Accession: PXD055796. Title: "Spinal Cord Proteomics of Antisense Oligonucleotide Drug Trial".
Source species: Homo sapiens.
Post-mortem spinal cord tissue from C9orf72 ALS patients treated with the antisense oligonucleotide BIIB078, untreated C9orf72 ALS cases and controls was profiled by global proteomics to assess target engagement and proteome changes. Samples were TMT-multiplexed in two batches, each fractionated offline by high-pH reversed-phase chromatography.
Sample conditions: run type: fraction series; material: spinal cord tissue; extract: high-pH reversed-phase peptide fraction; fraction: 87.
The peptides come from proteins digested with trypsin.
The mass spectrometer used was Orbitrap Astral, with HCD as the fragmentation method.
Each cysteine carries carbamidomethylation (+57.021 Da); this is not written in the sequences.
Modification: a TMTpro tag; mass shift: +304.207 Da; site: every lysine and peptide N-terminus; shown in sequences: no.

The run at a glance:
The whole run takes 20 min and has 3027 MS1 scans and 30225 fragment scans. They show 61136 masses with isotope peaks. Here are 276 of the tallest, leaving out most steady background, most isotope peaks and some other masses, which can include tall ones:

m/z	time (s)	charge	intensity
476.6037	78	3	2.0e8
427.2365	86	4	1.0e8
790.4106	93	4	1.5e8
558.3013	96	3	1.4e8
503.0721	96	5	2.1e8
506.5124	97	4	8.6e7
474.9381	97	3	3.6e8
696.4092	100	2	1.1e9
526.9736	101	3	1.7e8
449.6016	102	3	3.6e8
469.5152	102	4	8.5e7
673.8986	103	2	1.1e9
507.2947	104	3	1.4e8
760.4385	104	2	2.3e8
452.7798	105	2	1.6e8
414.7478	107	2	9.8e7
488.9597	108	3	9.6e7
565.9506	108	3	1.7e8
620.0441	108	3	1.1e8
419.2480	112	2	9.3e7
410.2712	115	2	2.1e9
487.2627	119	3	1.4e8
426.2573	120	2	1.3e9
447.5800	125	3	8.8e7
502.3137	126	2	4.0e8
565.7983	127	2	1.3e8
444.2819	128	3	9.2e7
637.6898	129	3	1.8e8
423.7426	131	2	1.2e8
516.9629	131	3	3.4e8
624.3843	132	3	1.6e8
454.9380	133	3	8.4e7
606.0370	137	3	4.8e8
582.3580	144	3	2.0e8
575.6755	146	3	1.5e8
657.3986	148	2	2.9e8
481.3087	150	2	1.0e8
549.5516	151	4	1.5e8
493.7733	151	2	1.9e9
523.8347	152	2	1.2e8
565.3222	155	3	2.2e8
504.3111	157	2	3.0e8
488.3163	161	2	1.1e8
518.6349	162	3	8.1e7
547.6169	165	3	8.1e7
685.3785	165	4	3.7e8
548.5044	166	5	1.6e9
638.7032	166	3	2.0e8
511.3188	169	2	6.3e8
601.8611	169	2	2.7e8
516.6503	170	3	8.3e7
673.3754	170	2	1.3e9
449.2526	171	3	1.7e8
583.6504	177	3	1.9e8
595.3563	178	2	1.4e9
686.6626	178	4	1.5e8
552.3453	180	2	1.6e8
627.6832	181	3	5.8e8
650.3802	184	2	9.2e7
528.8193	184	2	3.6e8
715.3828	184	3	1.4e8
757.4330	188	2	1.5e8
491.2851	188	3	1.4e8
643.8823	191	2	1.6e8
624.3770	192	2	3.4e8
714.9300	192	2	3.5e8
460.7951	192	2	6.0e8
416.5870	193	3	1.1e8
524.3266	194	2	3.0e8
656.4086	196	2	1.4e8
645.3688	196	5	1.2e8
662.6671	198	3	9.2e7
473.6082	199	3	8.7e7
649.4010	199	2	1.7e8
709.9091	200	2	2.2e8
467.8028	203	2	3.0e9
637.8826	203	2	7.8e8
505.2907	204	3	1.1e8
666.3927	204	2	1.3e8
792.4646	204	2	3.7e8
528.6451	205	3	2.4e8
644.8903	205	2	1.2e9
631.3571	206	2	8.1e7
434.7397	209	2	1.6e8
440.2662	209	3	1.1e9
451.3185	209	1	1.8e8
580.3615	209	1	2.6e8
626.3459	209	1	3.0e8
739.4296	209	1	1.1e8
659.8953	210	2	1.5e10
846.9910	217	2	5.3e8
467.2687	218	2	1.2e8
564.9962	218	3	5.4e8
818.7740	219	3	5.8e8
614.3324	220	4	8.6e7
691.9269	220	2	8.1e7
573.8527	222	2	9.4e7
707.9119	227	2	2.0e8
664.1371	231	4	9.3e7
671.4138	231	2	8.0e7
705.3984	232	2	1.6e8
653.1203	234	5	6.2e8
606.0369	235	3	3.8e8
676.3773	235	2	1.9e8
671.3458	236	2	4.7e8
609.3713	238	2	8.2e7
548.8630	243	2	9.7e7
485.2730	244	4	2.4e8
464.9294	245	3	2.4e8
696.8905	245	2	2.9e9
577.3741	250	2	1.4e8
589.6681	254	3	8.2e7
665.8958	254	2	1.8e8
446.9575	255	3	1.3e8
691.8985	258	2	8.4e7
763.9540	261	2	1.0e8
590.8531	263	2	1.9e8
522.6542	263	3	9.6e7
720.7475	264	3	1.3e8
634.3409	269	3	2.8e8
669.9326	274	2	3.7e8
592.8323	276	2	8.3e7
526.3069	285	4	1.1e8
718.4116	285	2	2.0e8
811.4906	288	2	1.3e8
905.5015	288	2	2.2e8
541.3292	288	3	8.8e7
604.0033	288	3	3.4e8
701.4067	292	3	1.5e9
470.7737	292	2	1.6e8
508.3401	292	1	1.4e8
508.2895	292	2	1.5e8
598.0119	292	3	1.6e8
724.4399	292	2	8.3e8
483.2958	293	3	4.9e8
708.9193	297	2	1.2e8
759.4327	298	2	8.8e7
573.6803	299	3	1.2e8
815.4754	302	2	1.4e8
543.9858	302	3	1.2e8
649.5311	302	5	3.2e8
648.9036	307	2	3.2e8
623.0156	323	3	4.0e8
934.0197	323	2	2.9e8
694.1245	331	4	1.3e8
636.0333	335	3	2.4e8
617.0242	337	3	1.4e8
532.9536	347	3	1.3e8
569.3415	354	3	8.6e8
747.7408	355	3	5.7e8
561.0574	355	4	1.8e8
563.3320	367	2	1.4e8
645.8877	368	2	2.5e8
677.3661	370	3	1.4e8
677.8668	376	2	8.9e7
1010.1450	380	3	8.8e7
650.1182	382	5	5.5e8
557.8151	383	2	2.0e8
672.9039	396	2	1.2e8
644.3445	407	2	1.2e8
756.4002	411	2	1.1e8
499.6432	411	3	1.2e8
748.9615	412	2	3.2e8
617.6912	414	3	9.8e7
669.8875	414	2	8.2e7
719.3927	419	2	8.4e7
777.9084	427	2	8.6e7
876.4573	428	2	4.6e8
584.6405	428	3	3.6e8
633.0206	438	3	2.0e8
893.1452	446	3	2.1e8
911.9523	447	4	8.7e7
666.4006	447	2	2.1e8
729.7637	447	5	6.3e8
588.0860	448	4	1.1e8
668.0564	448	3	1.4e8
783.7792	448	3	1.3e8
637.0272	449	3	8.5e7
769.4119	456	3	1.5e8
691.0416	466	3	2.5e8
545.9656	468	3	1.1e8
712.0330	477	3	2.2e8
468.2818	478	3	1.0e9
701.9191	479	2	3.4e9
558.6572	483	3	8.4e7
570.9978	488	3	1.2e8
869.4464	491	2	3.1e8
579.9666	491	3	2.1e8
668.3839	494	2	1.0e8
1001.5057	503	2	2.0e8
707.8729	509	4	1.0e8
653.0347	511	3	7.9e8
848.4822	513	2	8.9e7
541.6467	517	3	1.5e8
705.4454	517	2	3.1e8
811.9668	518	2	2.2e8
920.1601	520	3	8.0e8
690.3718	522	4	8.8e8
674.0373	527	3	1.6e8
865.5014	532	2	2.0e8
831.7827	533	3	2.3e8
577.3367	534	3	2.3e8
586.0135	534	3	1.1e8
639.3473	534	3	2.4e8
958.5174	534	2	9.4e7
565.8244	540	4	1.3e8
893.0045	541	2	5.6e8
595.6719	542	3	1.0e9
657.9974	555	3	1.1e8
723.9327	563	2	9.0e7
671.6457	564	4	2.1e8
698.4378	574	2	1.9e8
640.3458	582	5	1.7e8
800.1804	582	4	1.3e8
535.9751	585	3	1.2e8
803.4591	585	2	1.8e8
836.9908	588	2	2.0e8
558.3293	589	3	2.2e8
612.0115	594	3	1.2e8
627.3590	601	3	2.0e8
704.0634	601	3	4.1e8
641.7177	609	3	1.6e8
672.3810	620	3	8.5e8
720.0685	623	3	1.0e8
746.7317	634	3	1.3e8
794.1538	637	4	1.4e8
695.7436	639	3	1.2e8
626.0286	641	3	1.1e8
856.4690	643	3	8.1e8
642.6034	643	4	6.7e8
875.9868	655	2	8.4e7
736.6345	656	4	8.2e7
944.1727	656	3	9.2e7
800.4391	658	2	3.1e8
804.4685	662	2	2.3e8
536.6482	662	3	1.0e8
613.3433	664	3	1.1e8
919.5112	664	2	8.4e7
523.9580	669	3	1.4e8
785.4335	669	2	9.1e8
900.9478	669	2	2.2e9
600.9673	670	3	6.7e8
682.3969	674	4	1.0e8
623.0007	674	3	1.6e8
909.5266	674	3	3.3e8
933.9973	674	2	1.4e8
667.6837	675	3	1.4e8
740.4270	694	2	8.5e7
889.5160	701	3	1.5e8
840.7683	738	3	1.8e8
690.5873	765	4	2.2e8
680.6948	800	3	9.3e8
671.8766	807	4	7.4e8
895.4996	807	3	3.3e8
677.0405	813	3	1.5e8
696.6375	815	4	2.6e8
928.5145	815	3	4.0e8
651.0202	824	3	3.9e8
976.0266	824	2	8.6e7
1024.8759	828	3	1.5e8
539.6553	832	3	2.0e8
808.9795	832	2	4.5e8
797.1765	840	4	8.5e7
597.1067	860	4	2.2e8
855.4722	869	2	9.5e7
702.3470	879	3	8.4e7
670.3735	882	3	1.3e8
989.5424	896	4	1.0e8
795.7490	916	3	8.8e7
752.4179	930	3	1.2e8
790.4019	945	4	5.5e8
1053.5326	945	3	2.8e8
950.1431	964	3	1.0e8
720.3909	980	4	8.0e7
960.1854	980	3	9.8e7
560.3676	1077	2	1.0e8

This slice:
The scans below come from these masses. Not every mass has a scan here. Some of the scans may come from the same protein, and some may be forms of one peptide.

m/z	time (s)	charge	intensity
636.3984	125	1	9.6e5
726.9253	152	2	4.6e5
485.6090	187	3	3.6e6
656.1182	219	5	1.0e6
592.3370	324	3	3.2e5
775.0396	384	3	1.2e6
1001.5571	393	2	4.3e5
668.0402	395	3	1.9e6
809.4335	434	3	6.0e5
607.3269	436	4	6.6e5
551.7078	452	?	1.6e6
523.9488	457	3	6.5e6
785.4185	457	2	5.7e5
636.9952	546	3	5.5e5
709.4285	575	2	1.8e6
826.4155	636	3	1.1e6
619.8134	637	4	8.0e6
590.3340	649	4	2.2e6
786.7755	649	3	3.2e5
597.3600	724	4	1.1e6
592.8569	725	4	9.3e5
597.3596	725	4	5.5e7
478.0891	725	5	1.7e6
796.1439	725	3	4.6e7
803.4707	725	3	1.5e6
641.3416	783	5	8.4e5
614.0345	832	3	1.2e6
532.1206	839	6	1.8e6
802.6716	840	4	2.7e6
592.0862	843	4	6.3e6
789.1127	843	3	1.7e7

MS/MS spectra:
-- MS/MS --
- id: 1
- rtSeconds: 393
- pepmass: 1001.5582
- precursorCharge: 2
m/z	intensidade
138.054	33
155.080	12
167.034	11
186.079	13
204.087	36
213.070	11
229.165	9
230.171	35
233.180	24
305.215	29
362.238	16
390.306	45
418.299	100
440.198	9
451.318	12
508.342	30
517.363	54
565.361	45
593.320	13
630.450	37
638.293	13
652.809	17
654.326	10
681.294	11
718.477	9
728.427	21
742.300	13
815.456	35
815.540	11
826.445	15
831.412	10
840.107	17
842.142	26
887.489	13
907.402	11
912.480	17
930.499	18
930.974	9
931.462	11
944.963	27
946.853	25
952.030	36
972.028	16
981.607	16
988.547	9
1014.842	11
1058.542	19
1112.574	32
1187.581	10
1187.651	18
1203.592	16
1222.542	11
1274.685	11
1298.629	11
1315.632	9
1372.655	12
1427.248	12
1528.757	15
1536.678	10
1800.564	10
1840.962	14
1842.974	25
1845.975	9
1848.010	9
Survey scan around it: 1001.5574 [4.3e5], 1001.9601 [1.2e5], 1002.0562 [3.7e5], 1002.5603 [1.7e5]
Match: IVLGQEQDSYGGK
Confidence: 99%
From: Serum amyloid P-component (APCS, P02743)
Fragment annotation: 305.215 is whole tag | 390.306 is a1 | 418.299 is b1 | 451.318 is y1 | 508.342 is y2 | 517.363 is b2 | 565.361 is y3 | 630.450 is b3 | 728.427 is y4 | 815.456 is y5 | 815.540 is b5 | 912.480 is y6-H2O | 930.499 is y6 | 1058.542 is y7 | 1187.581 is y8 | 1187.651 is b8 | 1274.685 is b9 | 1298.629 is y9-NH3 | 1315.632 is y9 | 1372.655 is y10

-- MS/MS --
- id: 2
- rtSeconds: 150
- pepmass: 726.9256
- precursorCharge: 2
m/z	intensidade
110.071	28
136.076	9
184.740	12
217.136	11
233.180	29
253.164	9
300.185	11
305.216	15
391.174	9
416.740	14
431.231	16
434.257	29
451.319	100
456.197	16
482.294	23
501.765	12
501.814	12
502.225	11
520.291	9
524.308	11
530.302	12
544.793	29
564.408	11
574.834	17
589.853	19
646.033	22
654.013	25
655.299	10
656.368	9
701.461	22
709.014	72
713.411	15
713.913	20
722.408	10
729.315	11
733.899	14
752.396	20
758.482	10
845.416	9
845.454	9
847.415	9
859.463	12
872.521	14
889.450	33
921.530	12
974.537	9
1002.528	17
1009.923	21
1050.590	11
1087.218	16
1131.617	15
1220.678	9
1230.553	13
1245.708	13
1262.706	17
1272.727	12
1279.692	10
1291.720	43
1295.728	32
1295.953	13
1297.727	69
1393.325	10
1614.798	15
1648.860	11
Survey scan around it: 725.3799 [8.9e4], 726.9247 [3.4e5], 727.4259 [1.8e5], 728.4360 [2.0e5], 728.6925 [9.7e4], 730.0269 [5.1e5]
Match: EFGGGHIK
Confidence: 99%
From: Twinfilin-2 (TWF2, Q6IBS0) (or a close relative)
Fragment annotation: 110.071 is immonium H | 305.216 is whole tag | 434.257 is b1 | 451.319 is y1 | 501.765 is b7^2 | 564.408 is y2 | 701.461 is y3 | 752.396 is b5 | 758.482 is y4 | 872.521 is y6 | 889.450 is b6 | 974.537 is a7 | 1002.528 is b7

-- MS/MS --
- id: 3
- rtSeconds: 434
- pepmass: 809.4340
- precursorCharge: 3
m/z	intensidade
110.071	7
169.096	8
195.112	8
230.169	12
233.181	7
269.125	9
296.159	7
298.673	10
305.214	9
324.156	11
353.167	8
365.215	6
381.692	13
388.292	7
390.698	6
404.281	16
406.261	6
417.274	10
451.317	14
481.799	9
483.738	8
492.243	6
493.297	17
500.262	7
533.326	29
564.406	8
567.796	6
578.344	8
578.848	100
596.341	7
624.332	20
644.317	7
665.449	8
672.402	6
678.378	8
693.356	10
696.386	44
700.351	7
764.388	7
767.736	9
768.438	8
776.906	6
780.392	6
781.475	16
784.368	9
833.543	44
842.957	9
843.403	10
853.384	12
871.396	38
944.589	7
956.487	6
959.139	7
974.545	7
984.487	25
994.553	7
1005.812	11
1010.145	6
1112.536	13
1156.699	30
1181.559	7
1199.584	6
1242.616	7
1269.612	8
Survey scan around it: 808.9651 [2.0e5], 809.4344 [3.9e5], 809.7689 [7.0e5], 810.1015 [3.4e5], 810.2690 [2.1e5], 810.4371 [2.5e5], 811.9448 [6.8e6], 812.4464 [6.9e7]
Match: TSMCSIQSAPPEPATLK
Confidence: 99%
From: Calpastatin (CAST, P20810)
Fragment annotation: 169.096 is int(AP) | 195.112 is int(PP) | 305.214 is whole tag | 324.156 is int(PPE) | 406.261 is b1 | 417.274 is y5^2 | 451.317 is y1 | 481.799 is y6^2 | 492.243 is int(PPEPA) | 493.297 is b2 | 564.406 is y2 | 578.848 is y8^2 | 596.341 is a3 | 624.332 is b3 | 665.449 is y3 | 784.368 is b4 | 833.543 is y5 | 843.403 is a5 | 853.384 is b5-H2O | 871.396 is b5 | 944.589 is y6-H2O | 956.487 is a6 | 984.487 is b6 | 1112.536 is b7 | 1156.699 is y8 | 1181.559 is b8-H2O | 1199.584 is b8

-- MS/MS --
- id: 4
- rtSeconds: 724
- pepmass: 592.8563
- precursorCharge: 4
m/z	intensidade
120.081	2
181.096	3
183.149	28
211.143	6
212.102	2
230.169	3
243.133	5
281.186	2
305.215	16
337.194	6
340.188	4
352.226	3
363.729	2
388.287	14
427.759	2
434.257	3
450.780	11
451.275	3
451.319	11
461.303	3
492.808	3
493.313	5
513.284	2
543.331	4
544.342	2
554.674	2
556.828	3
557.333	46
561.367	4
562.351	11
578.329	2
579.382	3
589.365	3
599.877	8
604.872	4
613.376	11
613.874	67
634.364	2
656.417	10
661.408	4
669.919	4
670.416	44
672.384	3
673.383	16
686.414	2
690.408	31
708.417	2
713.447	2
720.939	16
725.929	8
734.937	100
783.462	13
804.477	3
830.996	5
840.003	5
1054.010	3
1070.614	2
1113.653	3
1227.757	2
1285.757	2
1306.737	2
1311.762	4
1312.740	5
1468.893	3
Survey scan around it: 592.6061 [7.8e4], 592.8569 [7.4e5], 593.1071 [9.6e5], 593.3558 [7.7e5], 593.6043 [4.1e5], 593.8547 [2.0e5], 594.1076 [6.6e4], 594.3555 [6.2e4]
Match: EIRPALELLEPIE[-18.0106]QK
Confidence: 85%
Alternative assignments: anything else (15%)
From: Rab GDP dissociation inhibitor beta (GDI2, P50395)
Fragment annotation: 183.149 is int(PI-CO) | 211.143 is int(PI) | 243.133 is int(LE) | 305.215 is whole tag | 337.194 is y3-NH3^2 | 340.188 is int(LEP) | 352.226 is b3^2 | 427.759 is b5-NH3^2 | 434.257 is b1 | 450.780 is y5^2 | 451.319 is y1 | 492.808 is b6^2 | 557.333 is b7^2 | 561.367 is y2-H2O | 562.351 is y2-NH3 | 579.382 is y2 | 604.872 is b8-H2O^2 | 613.874 is b8^2 | 661.408 is b9-H2O^2 | 670.416 is b9^2 | 673.383 is y3-NH3 | 686.414 is b3-NH3 | 690.408 is y3 | 725.929 is b10-H2O^2 | 734.937 is b10^2 | 783.462 is b11^2 | 830.996 is b12-H2O^2 | 840.003 is b12^2 | 1113.653 is b7

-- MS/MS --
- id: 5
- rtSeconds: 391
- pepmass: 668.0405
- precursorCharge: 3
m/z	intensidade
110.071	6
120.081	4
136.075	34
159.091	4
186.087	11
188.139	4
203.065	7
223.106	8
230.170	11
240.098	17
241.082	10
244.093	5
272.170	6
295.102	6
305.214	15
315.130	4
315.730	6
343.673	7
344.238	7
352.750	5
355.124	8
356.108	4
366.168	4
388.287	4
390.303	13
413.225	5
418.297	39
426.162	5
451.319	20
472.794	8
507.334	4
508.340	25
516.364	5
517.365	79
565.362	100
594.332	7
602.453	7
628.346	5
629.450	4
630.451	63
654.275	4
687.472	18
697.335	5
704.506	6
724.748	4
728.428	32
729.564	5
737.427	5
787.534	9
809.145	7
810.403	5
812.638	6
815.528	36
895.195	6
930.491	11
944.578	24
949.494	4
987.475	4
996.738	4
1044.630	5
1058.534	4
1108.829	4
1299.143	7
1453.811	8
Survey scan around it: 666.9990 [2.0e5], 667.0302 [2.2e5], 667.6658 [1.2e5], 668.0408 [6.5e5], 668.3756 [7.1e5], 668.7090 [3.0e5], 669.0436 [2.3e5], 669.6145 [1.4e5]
Same neutral mass as scan 1, at another charge and at about the same time. Recurring here: that scan's b3, b5, y1, y2, y3, y4, y6 and y7.
Match: IVLGQEQDSYGGK
Confidence: 99%
From: Serum amyloid P-component (APCS, P02743)
Fragment annotation: 136.075 is immonium Y | 186.087 is int(GQ) | 203.065 is int(DS) | 244.093 is int(QD) | 305.214 is whole tag | 315.130 is int(GQE) | 390.303 is a1 | 418.297 is b1 | 451.319 is y1 | 508.340 is y2 | 517.365 is b2 | 565.362 is y3 | 602.453 is a3 | 630.451 is b3 | 687.472 is b4 | 728.428 is y4 | 787.534 is a5 | 815.528 is b5 | 930.491 is y6 | 944.578 is b6 | 1058.534 is y7

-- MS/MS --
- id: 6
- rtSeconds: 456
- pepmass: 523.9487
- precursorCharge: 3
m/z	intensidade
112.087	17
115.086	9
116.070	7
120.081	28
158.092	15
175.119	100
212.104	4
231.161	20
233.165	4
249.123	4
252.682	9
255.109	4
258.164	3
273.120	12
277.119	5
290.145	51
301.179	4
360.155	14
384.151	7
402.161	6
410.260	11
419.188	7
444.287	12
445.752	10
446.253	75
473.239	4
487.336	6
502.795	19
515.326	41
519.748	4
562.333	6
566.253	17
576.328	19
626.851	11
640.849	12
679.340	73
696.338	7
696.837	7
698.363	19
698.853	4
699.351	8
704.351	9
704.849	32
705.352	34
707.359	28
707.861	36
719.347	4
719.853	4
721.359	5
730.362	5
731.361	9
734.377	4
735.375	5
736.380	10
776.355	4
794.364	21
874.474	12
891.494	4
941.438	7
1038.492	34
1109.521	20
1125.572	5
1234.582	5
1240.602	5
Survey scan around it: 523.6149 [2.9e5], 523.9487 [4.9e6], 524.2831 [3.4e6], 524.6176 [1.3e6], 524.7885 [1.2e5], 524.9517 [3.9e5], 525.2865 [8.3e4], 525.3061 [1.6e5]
Match: RAPFDLFEN[+0.9840]R
Confidence: 99%
From: Heat shock protein HSP 90-alpha (HSP90AA1, P07900)
Fragment annotation: 112.087 is immonium R-NH3 | 120.081 is immonium F | 158.092 is y1-NH3 | 175.119 is y1 | 231.161 is b1^2 | 249.123 is int(FE-CO) | 258.164 is b2-NH3^2 | 273.120 is y2-NH3 | 277.119 is int(FE) | 290.145 is y2 | 360.155 is int(PFD) | 402.161 is y3-NH3 | 419.188 is y3 | 446.253 is b5^2 | 473.239 is int(PFDL) | 502.795 is b6^2 | 515.326 is b2-NH3 | 519.748 is y8^2 | 566.253 is y4 | 576.328 is b7^2 | 640.849 is b8^2 | 679.340 is y5 | 698.363 is b9^2 | 776.355 is y6-H2O | 794.364 is y6 | 874.474 is b5-NH3 | 891.494 is b5 | 941.438 is y7 | 1038.492 is y8 | 1109.521 is y9

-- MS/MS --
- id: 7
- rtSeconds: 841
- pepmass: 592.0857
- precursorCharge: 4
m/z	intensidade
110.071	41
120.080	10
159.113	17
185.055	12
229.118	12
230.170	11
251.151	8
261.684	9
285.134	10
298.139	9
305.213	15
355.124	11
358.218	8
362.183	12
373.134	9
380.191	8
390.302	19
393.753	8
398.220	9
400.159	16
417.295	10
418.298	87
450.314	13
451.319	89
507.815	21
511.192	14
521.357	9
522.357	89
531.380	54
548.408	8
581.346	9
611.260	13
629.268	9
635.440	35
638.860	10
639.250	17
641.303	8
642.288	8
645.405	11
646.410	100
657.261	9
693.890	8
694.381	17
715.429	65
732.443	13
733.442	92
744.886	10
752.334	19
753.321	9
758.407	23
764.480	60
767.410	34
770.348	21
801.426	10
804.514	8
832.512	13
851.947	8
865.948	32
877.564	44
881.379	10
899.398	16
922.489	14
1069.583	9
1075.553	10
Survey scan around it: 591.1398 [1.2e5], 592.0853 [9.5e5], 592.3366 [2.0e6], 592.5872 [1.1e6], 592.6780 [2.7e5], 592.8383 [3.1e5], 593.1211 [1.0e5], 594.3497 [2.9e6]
Match: LLDSVEQDFHLEIAK
Confidence: 99%
From: Twinfilin-2 (TWF2, Q6IBS0)
Fragment annotation: 110.071 is immonium H | 120.080 is immonium F | 229.118 is int(LD) | 251.151 is int(HL) | 261.684 is y2^2 | 285.134 is int(FH) | 305.213 is whole tag | 355.124 is int(EQD-H2O) | 362.183 is int(HLE-H2O) | 373.134 is int(EQD) | 380.191 is int(HLE) | 390.302 is a1 | 398.220 is int(FHL) | 400.159 is int(DFH) | 418.298 is b1 | 451.319 is y1 | 507.815 is y6^2 | 522.357 is y2 | 531.380 is b2 | 581.346 is y7^2 | 635.440 is y3 | 638.860 is y8^2 | 646.410 is b3 | 693.890 is y9-H2O^2 | 694.381 is y9-NH3^2 | 715.429 is b4-H2O | 733.442 is b4 | 744.886 is b10^2 | 758.407 is y10-H2O^2 | 764.480 is y4 | 767.410 is y10^2 | 801.426 is b11^2 | 804.514 is a5 | 832.512 is b5 | 851.947 is y12-NH3^2 | 865.948 is b12^2 | 877.564 is y5 | 922.489 is b13^2

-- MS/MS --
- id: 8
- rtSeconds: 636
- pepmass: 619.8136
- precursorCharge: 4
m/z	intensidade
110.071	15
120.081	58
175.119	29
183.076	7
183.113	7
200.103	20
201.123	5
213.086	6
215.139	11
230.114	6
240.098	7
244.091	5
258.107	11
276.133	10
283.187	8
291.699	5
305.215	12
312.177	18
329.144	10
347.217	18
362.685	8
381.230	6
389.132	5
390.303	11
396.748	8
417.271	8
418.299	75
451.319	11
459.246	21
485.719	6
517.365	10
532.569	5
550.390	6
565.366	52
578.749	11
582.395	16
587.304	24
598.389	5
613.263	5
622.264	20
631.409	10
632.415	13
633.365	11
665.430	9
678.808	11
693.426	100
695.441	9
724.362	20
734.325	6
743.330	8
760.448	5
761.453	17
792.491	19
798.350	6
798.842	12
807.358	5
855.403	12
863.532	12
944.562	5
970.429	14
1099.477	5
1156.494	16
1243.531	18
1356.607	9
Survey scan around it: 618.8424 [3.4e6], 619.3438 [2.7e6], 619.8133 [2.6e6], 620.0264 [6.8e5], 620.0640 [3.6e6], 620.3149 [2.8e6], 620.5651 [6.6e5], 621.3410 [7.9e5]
Match: IFQVAQELSGEDMHQFHR
Confidence: 99%
From: Translin-associated protein X (TSNAX, Q99598)
Fragment annotation: 110.071 is immonium H | 120.081 is immonium F | 175.119 is y1 | 183.113 is int(LS-H2O) | 200.103 is int(AQ) | 201.123 is int(LS) | 230.114 is int(QE-CO) | 240.098 is int(QE-H2O) | 258.107 is int(QE) | 276.133 is int(FQ) | 305.215 is whole tag | 312.177 is y2 | 329.144 is int(AQE) | 362.685 is y5^2 | 389.132 is int(SGED) | 390.303 is a1 | 418.299 is b1 | 459.246 is y3 | 485.719 is y7^2 | 565.366 is b2 | 578.749 is y9^2 | 587.304 is y4 | 613.263 is y10-H2O^2 | 622.264 is y10^2 | 665.430 is a3 | 678.808 is y11^2 | 693.426 is b3 | 724.362 is y5 | 734.325 is y12-H2O^2 | 743.330 is y12^2 | 792.491 is b4 | 798.350 is y13-H2O^2 | 798.842 is y13-NH3^2 | 807.358 is y13^2 | 855.403 is y6 | 863.532 is b5 | 970.429 is y7 | 1099.477 is y8 | 1156.494 is y9 | 1243.531 is y10 | 1356.607 is y11

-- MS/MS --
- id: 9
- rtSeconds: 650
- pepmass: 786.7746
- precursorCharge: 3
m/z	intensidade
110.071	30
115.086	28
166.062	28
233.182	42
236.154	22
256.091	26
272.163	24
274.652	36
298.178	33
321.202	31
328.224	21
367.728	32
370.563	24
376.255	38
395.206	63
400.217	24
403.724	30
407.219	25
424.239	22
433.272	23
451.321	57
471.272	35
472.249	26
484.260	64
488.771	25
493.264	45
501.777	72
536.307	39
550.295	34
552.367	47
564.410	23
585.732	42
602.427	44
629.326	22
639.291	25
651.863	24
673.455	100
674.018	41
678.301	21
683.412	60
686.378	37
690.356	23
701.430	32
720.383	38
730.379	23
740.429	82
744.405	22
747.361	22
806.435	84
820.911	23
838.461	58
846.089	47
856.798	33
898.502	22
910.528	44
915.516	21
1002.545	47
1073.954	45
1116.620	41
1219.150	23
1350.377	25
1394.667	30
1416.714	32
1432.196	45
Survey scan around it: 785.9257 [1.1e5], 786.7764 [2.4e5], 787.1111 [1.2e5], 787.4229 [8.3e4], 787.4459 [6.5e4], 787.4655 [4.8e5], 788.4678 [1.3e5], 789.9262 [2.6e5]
Match: QDR[+0.9840]TLTIVDTGIGMTK
Confidence: 40%
Alternative assignments: anything else (60%)
From: Heat shock protein HSP 90-alpha (HSP90AA1, P07900) (or a close relative), if the peptide is right
Fragment annotation: 272.163 is int(TGI) | 328.224 is int(LTI) | 395.206 is b4-NH3^2 | 403.724 is b4^2 | 433.272 is b1 | 451.321 is y1 | 501.777 is b6-H2O^2 | 552.367 is y2 | 683.412 is y3 | 740.429 is y4 | 744.405 is b11-H2O^2 | 806.435 is b4 | 838.461 is b13^2 | 910.528 is y6 | 1002.545 is b6-H2O | 1116.620 is b7-NH3

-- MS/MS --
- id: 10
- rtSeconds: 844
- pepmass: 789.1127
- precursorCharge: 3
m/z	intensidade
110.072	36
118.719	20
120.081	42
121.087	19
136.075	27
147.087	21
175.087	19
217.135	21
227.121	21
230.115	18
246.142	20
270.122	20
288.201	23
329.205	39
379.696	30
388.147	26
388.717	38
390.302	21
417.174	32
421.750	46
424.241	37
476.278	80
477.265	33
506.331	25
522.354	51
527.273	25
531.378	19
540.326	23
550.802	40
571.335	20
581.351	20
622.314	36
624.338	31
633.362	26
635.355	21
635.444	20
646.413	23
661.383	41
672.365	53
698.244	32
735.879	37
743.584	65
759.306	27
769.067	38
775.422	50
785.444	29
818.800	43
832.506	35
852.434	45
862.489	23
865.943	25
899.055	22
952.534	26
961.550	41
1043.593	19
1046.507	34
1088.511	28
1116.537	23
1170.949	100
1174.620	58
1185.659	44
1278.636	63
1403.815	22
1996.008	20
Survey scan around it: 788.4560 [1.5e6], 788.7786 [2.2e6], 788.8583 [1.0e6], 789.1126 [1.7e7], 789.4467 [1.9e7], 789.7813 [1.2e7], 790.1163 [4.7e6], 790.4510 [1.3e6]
The same neutral mass as scan 7, at another charge and at about the same time. Shared peaks include that scan's b2, b3, b5, b12^2, y2, y3 and y7^2.
Match: LLDSVEQDFHLEIAK
Confidence: 99%
From: Twinfilin-2 (TWF2, Q6IBS0)
Fragment annotation: 110.072 is immonium H | 120.081 is immonium F | 390.302 is a1 | 522.354 is y2 | 531.378 is b2 | 581.351 is y7^2 | 635.444 is y3 | 646.413 is b3 | 735.879 is b10-H2O^2 | 832.506 is b5 | 865.943 is b12^2 | 961.550 is b6

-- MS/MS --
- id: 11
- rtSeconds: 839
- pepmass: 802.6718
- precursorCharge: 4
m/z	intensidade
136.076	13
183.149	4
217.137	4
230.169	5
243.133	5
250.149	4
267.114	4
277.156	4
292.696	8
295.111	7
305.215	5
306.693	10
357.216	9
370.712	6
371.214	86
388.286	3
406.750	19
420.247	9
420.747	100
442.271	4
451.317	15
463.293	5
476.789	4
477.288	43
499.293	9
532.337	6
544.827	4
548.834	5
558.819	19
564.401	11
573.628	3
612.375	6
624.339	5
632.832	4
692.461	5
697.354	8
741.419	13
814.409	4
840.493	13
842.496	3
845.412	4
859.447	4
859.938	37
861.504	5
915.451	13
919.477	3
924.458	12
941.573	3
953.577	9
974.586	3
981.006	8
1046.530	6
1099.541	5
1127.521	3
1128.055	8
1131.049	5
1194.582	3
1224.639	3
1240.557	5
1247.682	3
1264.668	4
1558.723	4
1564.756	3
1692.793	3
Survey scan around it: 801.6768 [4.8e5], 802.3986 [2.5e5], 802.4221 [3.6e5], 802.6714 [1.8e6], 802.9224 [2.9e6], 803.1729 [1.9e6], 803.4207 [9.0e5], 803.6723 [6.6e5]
Match: unknown

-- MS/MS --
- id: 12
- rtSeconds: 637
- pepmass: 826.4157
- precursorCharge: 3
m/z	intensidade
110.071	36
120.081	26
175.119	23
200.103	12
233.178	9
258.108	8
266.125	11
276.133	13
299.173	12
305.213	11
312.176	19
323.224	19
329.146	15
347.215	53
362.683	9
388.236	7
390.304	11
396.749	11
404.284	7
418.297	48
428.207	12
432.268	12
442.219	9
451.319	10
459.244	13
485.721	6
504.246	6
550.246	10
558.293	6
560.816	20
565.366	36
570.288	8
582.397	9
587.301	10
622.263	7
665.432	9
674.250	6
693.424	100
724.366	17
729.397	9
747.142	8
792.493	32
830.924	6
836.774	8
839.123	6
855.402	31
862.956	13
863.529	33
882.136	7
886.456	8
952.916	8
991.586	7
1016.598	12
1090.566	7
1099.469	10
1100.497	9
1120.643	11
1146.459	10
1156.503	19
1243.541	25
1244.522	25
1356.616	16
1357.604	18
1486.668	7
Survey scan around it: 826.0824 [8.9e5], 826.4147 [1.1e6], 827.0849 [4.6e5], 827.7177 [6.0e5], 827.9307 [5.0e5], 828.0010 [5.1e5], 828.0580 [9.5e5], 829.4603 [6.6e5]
Match: IFQVAQELSGEDMHQFHR isolated at M+1
Confidence: 99%
From: Translin-associated protein X (TSNAX, Q99598)
Fragment annotation: 110.071 is immonium H | 120.081 is immonium F | 175.119 is y1 | 200.103 is int(AQ) | 258.108 is int(QE) | 266.125 is int(HQ) | 276.133 is int(FQ) | 299.173 is int(QVA) | 305.213 is whole tag | 312.176 is y2 | 329.146 is int(AQE) | 362.683 is y5^2 | 390.304 is a1 | 418.297 is b1 | 428.207 is y6^2 | 442.219 is y3-NH3 | 459.244 is y3 | 485.721 is y7^2 | 550.246 is y8^2 | 565.366 is b2 | 570.288 is y4-NH3 | 587.301 is y4 | 622.263 is y10^2 | 665.432 is a3 | 693.424 is b3 | 724.366 is y5 | 792.493 is b4 | 855.402 is y6 | 863.529 is b5 | 991.586 is b6 | 1099.469 is y8 | 1120.643 is b7 | 1156.503 is y9 | 1243.541 is y10 | 1356.616 is y11

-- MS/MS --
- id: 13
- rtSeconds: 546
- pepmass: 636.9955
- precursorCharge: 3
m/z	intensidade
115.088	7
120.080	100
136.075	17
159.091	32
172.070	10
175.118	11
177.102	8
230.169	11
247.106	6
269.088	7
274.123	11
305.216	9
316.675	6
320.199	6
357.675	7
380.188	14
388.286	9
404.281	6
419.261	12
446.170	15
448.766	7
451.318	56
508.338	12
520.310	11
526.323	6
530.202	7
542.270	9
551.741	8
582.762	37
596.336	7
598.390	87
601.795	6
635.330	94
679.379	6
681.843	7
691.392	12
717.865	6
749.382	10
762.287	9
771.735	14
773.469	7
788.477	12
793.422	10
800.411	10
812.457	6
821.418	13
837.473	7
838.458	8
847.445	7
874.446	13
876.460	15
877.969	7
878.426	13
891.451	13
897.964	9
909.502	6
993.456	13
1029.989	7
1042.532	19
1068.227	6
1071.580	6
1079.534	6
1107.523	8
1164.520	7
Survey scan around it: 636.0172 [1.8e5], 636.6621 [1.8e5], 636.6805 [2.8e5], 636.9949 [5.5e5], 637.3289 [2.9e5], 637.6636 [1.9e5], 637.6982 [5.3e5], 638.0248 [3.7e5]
Match: NTDWGDNGFFK
Confidence: 99%
From: Cathepsin B (CTSB, P07858)
Fragment annotation: 120.080 is immonium F | 159.091 is immonium W | 172.070 is int(NG) | 305.216 is whole tag | 419.261 is b1 | 451.318 is y1 | 520.310 is b2 | 598.390 is y2 | 635.330 is b3 | 821.418 is b4 | 878.426 is b5 | 993.456 is b6 | 1107.523 is b7 | 1164.520 is b8

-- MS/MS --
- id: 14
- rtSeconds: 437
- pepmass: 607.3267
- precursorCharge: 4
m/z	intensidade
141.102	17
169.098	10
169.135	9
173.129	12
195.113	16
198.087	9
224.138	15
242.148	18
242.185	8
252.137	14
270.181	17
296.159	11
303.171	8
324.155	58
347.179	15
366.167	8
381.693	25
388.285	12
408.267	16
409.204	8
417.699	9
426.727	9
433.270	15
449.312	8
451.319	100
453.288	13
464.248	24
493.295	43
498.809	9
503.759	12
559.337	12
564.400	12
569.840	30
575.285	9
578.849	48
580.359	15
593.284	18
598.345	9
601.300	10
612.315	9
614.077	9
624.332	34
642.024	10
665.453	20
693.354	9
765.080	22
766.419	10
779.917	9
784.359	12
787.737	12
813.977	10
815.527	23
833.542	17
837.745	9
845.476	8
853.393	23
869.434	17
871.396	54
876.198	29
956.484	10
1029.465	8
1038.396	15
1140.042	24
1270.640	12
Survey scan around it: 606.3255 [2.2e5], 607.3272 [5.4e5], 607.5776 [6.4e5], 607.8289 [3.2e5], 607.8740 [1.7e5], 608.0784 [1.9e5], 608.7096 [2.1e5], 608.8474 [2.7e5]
The same neutral mass as scan 3, at another charge and at about the same time. The peaks in common include that scan's b3, b4, b5, y1, y2, y3, y5 and y8^2.
Match: TSMCSIQSAPPEPATLK
Confidence: 99%
From: Calpastatin (CAST, P20810)
Fragment annotation: 324.155 is int(PPE) | 408.267 is y5-H2O^2 | 451.319 is y1 | 493.295 is b2 | 564.400 is y2 | 569.840 is y8-H2O^2 | 578.849 is y8^2 | 624.332 is b3 | 665.453 is y3 | 784.359 is b4 | 815.527 is y5-H2O | 833.542 is y5 | 853.393 is b5-H2O | 871.396 is b5

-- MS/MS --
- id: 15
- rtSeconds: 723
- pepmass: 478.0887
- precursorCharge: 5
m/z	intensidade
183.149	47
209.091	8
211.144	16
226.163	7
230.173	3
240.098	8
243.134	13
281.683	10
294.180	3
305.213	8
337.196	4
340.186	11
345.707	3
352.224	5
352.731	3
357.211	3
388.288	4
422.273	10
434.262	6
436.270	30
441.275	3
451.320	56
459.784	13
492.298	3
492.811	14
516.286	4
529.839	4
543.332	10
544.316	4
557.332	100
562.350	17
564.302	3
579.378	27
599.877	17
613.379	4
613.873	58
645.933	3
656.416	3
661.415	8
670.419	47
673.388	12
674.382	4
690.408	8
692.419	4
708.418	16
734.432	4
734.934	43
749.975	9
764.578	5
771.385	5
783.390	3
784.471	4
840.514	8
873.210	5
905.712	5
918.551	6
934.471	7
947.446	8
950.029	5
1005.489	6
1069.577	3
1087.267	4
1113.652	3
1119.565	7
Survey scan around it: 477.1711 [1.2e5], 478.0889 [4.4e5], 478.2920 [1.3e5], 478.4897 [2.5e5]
Against scan 4, this peptide measures about 18.01 Da heavier. The peaks in common include that scan's b6^2, b7, b7^2, b8^2, b9^2, b10^2, y1 and y2. Shifted by that mass, divided by the ion's charge: that scan's y3 to 708.418, y5^2 to 459.784.
Match: EIRPALELLEPIEQK
Confidence: 99%
From: Rab GDP dissociation inhibitor beta (GDI2, P50395)
Fragment annotation: 183.149 is int(PI-CO) | 211.144 is int(PI) | 226.163 is y1^2 | 243.134 is int(LE) | 281.683 is y2-NH3^2 | 305.213 is whole tag | 340.186 is int(LEP) | 345.707 is y3-H2O^2 | 352.224 is b3^2 | 434.262 is b1 | 436.270 is b5^2 | 451.320 is y1 | 459.784 is y5^2 | 492.811 is b6^2 | 557.332 is b7^2 | 562.350 is y2-NH3 | 579.378 is y2 | 613.873 is b8^2 | 661.415 is b9-H2O^2 | 670.419 is b9^2 | 690.408 is y3-H2O | 708.418 is y3 | 734.934 is b10^2 | 918.551 is y5 | 1113.652 is b7

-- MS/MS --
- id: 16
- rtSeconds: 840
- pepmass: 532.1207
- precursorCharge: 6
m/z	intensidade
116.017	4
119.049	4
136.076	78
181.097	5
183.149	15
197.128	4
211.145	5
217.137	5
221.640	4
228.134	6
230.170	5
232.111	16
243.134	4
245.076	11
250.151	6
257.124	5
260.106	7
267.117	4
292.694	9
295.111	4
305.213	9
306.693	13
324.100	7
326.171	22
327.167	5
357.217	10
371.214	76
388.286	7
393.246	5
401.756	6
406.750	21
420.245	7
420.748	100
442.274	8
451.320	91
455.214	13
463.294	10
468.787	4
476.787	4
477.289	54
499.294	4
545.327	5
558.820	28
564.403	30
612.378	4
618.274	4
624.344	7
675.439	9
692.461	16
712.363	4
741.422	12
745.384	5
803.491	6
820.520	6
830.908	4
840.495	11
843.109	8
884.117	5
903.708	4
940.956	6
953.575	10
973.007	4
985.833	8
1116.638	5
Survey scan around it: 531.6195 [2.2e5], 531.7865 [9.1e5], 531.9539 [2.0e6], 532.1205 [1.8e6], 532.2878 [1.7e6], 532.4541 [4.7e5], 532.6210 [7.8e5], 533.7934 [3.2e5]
Match: HGLEVIYMIEPIDEYCVQQLK isolated at M+2
Confidence: 99%
From: Heat shock protein HSP 90-alpha (HSP90AA1, P07900)
Fragment annotation: 136.076 is immonium Y | 183.149 is int(PI-CO) | 211.145 is int(PI) | 221.640 is b1^2 | 228.134 is int(VQ) | 232.111 is int(CV-CO) | 243.134 is int(LE) | 245.076 is int(DE) | 250.151 is b2^2 | 257.124 is int(QQ) | 260.106 is int(CV) | 267.117 is int(YM-CO) | 295.111 is int(YM) | 305.213 is whole tag | 306.693 is b3^2 | 324.100 is int(YC) | 326.171 is int(PID) | 371.214 is b4^2 | 420.748 is b5^2 | 442.274 is b1 | 451.320 is y1 | 455.214 is int(EPID) | 477.289 is b6^2 | 499.294 is b2 | 558.820 is b7^2 | 564.403 is y2 | 612.378 is b3 | 618.274 is int(PIDEY) | 624.344 is b8^2 | 675.439 is y3-NH3 | 692.461 is y3 | 741.422 is b4 | 803.491 is y4-NH3 | 820.520 is y4 | 840.495 is b5 | 953.575 is b6 | 1116.638 is b7

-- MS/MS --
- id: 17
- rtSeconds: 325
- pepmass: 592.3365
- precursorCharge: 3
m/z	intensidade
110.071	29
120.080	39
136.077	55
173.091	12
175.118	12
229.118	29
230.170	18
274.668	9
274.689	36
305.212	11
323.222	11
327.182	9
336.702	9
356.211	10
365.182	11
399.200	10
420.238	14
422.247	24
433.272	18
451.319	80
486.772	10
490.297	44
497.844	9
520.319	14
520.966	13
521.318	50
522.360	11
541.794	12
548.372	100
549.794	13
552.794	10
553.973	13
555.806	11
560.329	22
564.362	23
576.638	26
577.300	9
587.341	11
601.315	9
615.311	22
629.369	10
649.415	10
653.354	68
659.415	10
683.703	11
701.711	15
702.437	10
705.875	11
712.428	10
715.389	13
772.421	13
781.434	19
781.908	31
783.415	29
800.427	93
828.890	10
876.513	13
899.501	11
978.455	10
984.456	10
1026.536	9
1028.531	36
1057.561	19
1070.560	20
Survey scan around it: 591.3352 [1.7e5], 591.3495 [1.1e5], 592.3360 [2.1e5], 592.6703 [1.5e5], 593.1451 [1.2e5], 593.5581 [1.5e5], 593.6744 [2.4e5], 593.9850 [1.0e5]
Match: QGYFVEAQPK
Confidence: 99%
From: Serum amyloid P-component (APCS, P02743)
Fragment annotation: 120.080 is immonium F | 136.077 is immonium Y | 229.118 is int(VE) | 274.689 is y2^2 | 305.212 is whole tag | 433.272 is b1 | 451.319 is y1 | 490.297 is b2 | 548.372 is y2 | 653.354 is b3 | 659.415 is y3-NH3 | 783.415 is b4-NH3 | 800.427 is b4 | 876.513 is y5 | 899.501 is b5 | 1028.531 is b6

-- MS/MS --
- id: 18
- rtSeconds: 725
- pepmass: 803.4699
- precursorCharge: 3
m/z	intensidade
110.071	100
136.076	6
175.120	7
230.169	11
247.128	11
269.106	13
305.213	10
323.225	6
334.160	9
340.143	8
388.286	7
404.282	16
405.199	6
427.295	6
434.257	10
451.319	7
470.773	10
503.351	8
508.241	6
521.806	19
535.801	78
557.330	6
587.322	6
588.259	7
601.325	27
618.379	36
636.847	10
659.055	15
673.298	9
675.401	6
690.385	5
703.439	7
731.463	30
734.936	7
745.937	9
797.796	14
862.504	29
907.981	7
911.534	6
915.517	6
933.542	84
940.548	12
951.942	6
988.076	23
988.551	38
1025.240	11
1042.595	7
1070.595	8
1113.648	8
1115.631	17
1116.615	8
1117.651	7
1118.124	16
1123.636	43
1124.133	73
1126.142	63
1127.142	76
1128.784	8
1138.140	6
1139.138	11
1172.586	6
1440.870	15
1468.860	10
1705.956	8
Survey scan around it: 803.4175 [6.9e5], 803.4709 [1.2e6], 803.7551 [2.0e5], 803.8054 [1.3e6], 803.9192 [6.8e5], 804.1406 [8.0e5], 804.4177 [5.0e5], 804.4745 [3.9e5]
Match: unassigned

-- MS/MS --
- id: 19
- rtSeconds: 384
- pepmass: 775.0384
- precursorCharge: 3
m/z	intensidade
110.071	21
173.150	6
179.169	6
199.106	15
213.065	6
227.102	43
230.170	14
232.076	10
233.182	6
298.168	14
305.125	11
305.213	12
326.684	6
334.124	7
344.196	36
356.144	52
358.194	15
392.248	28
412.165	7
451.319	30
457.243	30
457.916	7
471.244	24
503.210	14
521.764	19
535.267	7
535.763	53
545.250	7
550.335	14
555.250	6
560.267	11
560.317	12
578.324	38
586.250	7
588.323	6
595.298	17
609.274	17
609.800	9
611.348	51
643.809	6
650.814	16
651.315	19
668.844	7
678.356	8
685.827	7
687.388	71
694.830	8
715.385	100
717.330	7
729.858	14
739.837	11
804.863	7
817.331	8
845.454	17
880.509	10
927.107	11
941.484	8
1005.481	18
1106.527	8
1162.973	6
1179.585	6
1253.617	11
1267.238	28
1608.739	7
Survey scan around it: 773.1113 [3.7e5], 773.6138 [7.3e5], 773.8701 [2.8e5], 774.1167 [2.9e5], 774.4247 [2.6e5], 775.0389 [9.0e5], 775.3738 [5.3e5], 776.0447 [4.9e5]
Match: SWHPEEFTCAYCK
Confidence: 99%
From: LIM domain-binding protein 3 (LDB3, O75112)
Fragment annotation: 110.071 is immonium H | 199.106 is int(PE-CO) | 227.102 is int(PE) | 232.076 is int(CA) | 305.213 is whole tag | 356.144 is int(PEE) | 358.194 is b3^2 | 392.248 is b1 | 451.319 is y1 | 471.244 is b5^2 | 503.210 is int(PEEF) | 535.763 is b6^2 | 545.250 is y6-NH3^2 | 550.335 is a2 | 560.317 is b2-H2O | 578.324 is b2 | 611.348 is y2 | 650.814 is b8-H2O^2 | 651.315 is b8-H2O^2 13C | 687.388 is a3 | 715.385 is b3 | 739.837 is b9^2 | 804.863 is y10^2 | 845.454 is y4 | 941.484 is b5 | 1005.481 is y5 | 1106.527 is y6 | 1253.617 is y7 | 1608.739 is y10

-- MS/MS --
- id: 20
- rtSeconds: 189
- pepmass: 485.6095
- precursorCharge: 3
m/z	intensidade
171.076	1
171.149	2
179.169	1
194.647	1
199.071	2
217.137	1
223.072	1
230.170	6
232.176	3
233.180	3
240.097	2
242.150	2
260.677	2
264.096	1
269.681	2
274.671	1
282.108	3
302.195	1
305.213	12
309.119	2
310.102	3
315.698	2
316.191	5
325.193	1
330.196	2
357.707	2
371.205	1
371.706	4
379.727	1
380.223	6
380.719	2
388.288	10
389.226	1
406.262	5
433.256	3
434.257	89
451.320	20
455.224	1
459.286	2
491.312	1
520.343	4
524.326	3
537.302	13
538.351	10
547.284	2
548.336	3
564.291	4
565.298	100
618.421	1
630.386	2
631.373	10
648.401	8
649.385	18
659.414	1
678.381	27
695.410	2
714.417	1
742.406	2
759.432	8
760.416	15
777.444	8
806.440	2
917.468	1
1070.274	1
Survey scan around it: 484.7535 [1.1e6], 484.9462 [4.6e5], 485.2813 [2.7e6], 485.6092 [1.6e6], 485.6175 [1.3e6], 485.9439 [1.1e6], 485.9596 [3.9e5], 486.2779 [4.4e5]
Match: EMLQQ[-17.0265]SK
Confidence: 85%
Alternative assignments: anything else (15%)
From: Heat shock protein HSP 90-alpha (HSP90AA1, P07900) (or a close relative)
Fragment annotation: 171.076 is int(Q[-17.0265]S-CO) | 199.071 is int(Q[-17.0265]S) | 240.097 is int(QQ[-17.0265]) | 242.150 is int(LQ) | 260.677 is y2-H2O^2 | 269.681 is y2^2 | 305.213 is whole tag | 316.191 is y3-H2O^2 | 325.193 is y3^2 | 380.223 is y4-H2O^2 | 389.226 is y4^2 | 406.262 is a1 | 434.257 is b1 | 451.320 is y1 | 520.343 is y2-H2O | 537.302 is a2 | 538.351 is y2 | 547.284 is b2-H2O | 565.298 is b2 | 631.373 is y3-H2O | 649.385 is y3 | 678.381 is b3 | 759.432 is y4-H2O | 760.416 is y4-NH3 | 777.444 is y4 | 806.440 is b4 | 917.468 is b5

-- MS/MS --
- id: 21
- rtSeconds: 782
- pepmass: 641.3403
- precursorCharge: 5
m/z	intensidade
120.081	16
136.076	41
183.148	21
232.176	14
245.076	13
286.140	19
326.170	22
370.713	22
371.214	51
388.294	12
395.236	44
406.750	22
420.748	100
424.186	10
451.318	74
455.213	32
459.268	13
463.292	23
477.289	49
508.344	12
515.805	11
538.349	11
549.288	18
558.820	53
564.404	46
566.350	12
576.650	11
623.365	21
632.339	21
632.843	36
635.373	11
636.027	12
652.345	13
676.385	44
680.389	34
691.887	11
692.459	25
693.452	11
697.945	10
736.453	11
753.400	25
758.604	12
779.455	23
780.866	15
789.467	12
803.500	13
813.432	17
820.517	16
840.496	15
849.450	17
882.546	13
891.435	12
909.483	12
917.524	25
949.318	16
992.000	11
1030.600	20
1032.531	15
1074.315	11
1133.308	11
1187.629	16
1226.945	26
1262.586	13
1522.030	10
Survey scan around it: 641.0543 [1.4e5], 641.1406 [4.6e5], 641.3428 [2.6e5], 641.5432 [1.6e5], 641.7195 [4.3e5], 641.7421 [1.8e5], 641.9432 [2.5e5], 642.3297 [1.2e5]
Match: HGLEVIYM[+15.9949]IEPIDEYCVQQLK isolated at M+1
Confidence: 99%
From: Heat shock protein HSP 90-alpha (HSP90AA1, P07900)
Fragment annotation: 136.076 is immonium Y | 326.170 is int(PID) | 371.214 is b4^2 | 420.748 is b5^2 | 424.186 is int(IYM[+15.9949]) | 451.318 is y1 | 455.213 is int(EPID) | 477.289 is b6^2 | 558.820 is b7^2 | 564.404 is y2 | 632.339 is b8^2 | 632.843 is b8^2 13C | 692.459 is y3 | 753.400 is b10^2 | 803.500 is y4-NH3 | 820.517 is y4 | 840.496 is b5

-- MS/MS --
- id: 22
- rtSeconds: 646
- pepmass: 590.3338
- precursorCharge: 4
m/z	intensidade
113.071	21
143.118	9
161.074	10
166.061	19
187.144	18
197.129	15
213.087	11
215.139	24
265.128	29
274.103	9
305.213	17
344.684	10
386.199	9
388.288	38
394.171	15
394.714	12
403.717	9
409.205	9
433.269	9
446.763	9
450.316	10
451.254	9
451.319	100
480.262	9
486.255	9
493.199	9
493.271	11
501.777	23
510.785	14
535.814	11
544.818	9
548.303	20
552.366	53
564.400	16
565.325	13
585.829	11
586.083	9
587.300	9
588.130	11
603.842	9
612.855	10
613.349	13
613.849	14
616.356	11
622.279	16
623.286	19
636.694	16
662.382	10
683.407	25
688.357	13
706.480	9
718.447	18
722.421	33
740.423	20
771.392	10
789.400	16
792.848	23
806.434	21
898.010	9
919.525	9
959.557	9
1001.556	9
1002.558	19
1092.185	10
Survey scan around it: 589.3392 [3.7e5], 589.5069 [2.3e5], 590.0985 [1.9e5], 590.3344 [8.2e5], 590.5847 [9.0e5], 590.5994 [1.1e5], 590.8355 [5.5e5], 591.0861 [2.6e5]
Match: QDR[+0.9840]TLTIVDTGIGMTK
Confidence: 90%
From: Heat shock protein HSP 90-alpha (HSP90AA1, P07900) (or a close relative)
Fragment annotation: 187.144 is int(TL-CO) | 197.129 is int(TL-H2O) | 215.139 is int(TL) | 274.103 is int(DTG) | 305.213 is whole tag | 344.684 is b3-NH3^2 | 394.714 is b4-H2O^2 | 403.717 is b4^2 | 433.269 is b1 | 446.763 is y6-H2O^2 | 451.254 is b5-H2O^2 | 451.319 is y1 | 501.777 is b6-H2O^2 | 510.785 is b6^2 | 548.303 is b2 | 552.366 is y2 | 585.829 is precursor-H2O^4 | 586.083 is precursor-NH3^4 | 613.349 is y9^2 | 613.849 is y9^2 13C | 683.407 is y3 | 688.357 is b3-NH3 | 722.421 is y4-H2O | 740.423 is y4 | 789.400 is b4-NH3 | 806.434 is b4 | 919.525 is b5 | 1002.558 is b6-H2O

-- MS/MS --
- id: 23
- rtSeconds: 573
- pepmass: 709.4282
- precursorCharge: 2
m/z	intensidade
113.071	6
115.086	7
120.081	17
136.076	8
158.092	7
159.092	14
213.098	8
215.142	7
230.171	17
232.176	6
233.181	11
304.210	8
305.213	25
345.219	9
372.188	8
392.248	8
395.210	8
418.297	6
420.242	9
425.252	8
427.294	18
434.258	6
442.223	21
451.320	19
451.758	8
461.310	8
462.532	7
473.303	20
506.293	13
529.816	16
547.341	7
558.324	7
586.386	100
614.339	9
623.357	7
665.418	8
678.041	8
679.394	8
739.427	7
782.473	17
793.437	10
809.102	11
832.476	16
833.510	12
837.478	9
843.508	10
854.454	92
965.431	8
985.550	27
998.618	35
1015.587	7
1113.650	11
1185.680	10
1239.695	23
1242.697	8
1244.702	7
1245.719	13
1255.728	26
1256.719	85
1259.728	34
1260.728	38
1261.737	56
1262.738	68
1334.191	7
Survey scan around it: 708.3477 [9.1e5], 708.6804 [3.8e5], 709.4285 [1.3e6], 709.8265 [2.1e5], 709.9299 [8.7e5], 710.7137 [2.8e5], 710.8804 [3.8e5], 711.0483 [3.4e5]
Match: not identified

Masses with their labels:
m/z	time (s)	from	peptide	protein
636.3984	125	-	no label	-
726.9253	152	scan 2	EFGGGHIK	TWF2 (or a close relative)
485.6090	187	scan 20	EMLQQ[-17.0265]SK	HSP90AA1 (or a close relative)
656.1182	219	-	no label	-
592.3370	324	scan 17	QGYFVEAQPK	APCS
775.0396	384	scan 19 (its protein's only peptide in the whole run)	SWHPEEFTCAYCK	LDB3 (rests on one peptide)
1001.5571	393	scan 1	IVLGQEQDSYGGK	APCS
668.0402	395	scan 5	IVLGQEQDSYGGK	APCS
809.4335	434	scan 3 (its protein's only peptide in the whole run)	TSMCSIQSAPPEPATLK	CAST (rests on one peptide)
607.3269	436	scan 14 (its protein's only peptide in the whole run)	TSMCSIQSAPPEPATLK	CAST (rests on one peptide)
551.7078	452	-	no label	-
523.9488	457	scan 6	RAPFDLFEN[+0.9840]R	HSP90AA1
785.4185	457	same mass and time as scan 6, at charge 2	RAPFDLFEN[+0.9840]R	HSP90AA1
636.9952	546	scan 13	NTDWGDNGFFK	CTSB
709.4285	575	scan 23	no label	-
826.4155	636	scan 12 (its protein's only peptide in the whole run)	IFQVAQELSGEDMHQFHR isolated at M+1	TSNAX (rests on one peptide)
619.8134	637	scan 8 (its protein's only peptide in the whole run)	IFQVAQELSGEDMHQFHR	TSNAX (rests on one peptide)
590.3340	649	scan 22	QDR[+0.9840]TLTIVDTGIGMTK	HSP90AA1 (or a close relative)
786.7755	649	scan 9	QDR[+0.9840]TLTIVDTGIGMTK (only a guess)	HSP90AA1 (or a close relative), if the peptide is right
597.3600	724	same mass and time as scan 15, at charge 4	EIRPALELLEPIEQK	GDI2
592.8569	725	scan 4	EIRPALELLEPIE[-18.0106]QK	GDI2
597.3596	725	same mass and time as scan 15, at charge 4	EIRPALELLEPIEQK	GDI2
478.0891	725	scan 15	EIRPALELLEPIEQK	GDI2
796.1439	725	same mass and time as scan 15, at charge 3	EIRPALELLEPIEQK	GDI2
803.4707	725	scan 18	no label	-
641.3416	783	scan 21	HGLEVIYM[+15.9949]IEPIDEYCVQQLK isolated at M+1	HSP90AA1
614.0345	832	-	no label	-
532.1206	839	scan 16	HGLEVIYMIEPIDEYCVQQLK isolated at M+2	HSP90AA1
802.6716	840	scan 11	no label	-
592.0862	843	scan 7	LLDSVEQDFHLEIAK	TWF2
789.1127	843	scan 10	LLDSVEQDFHLEIAK	TWF2

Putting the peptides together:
- Scans 1, 5 and 17: 2 peptides of Serum amyloid P-component (APCS, P02743). These scans cover residues 140-162 of its 223 residues.
- Scans 2, 7 and 10: 2 peptides of Twinfilin-2 (TWF2, Q6IBS0). These scans cover residues 111-118 and 279-293 of its 349 residues. 1 of the peptides could also come from a close relative.
- Scans 6, 16, 20, 21 and 22: 4 peptides of Heat shock protein HSP 90-alpha (HSP90AA1, P07900). These scans cover residues 85-100, 346-355, 401-407 and 514-534 of its 732 residues. 2 of the peptides could also come from a close relative. Scan 9 may belong here too.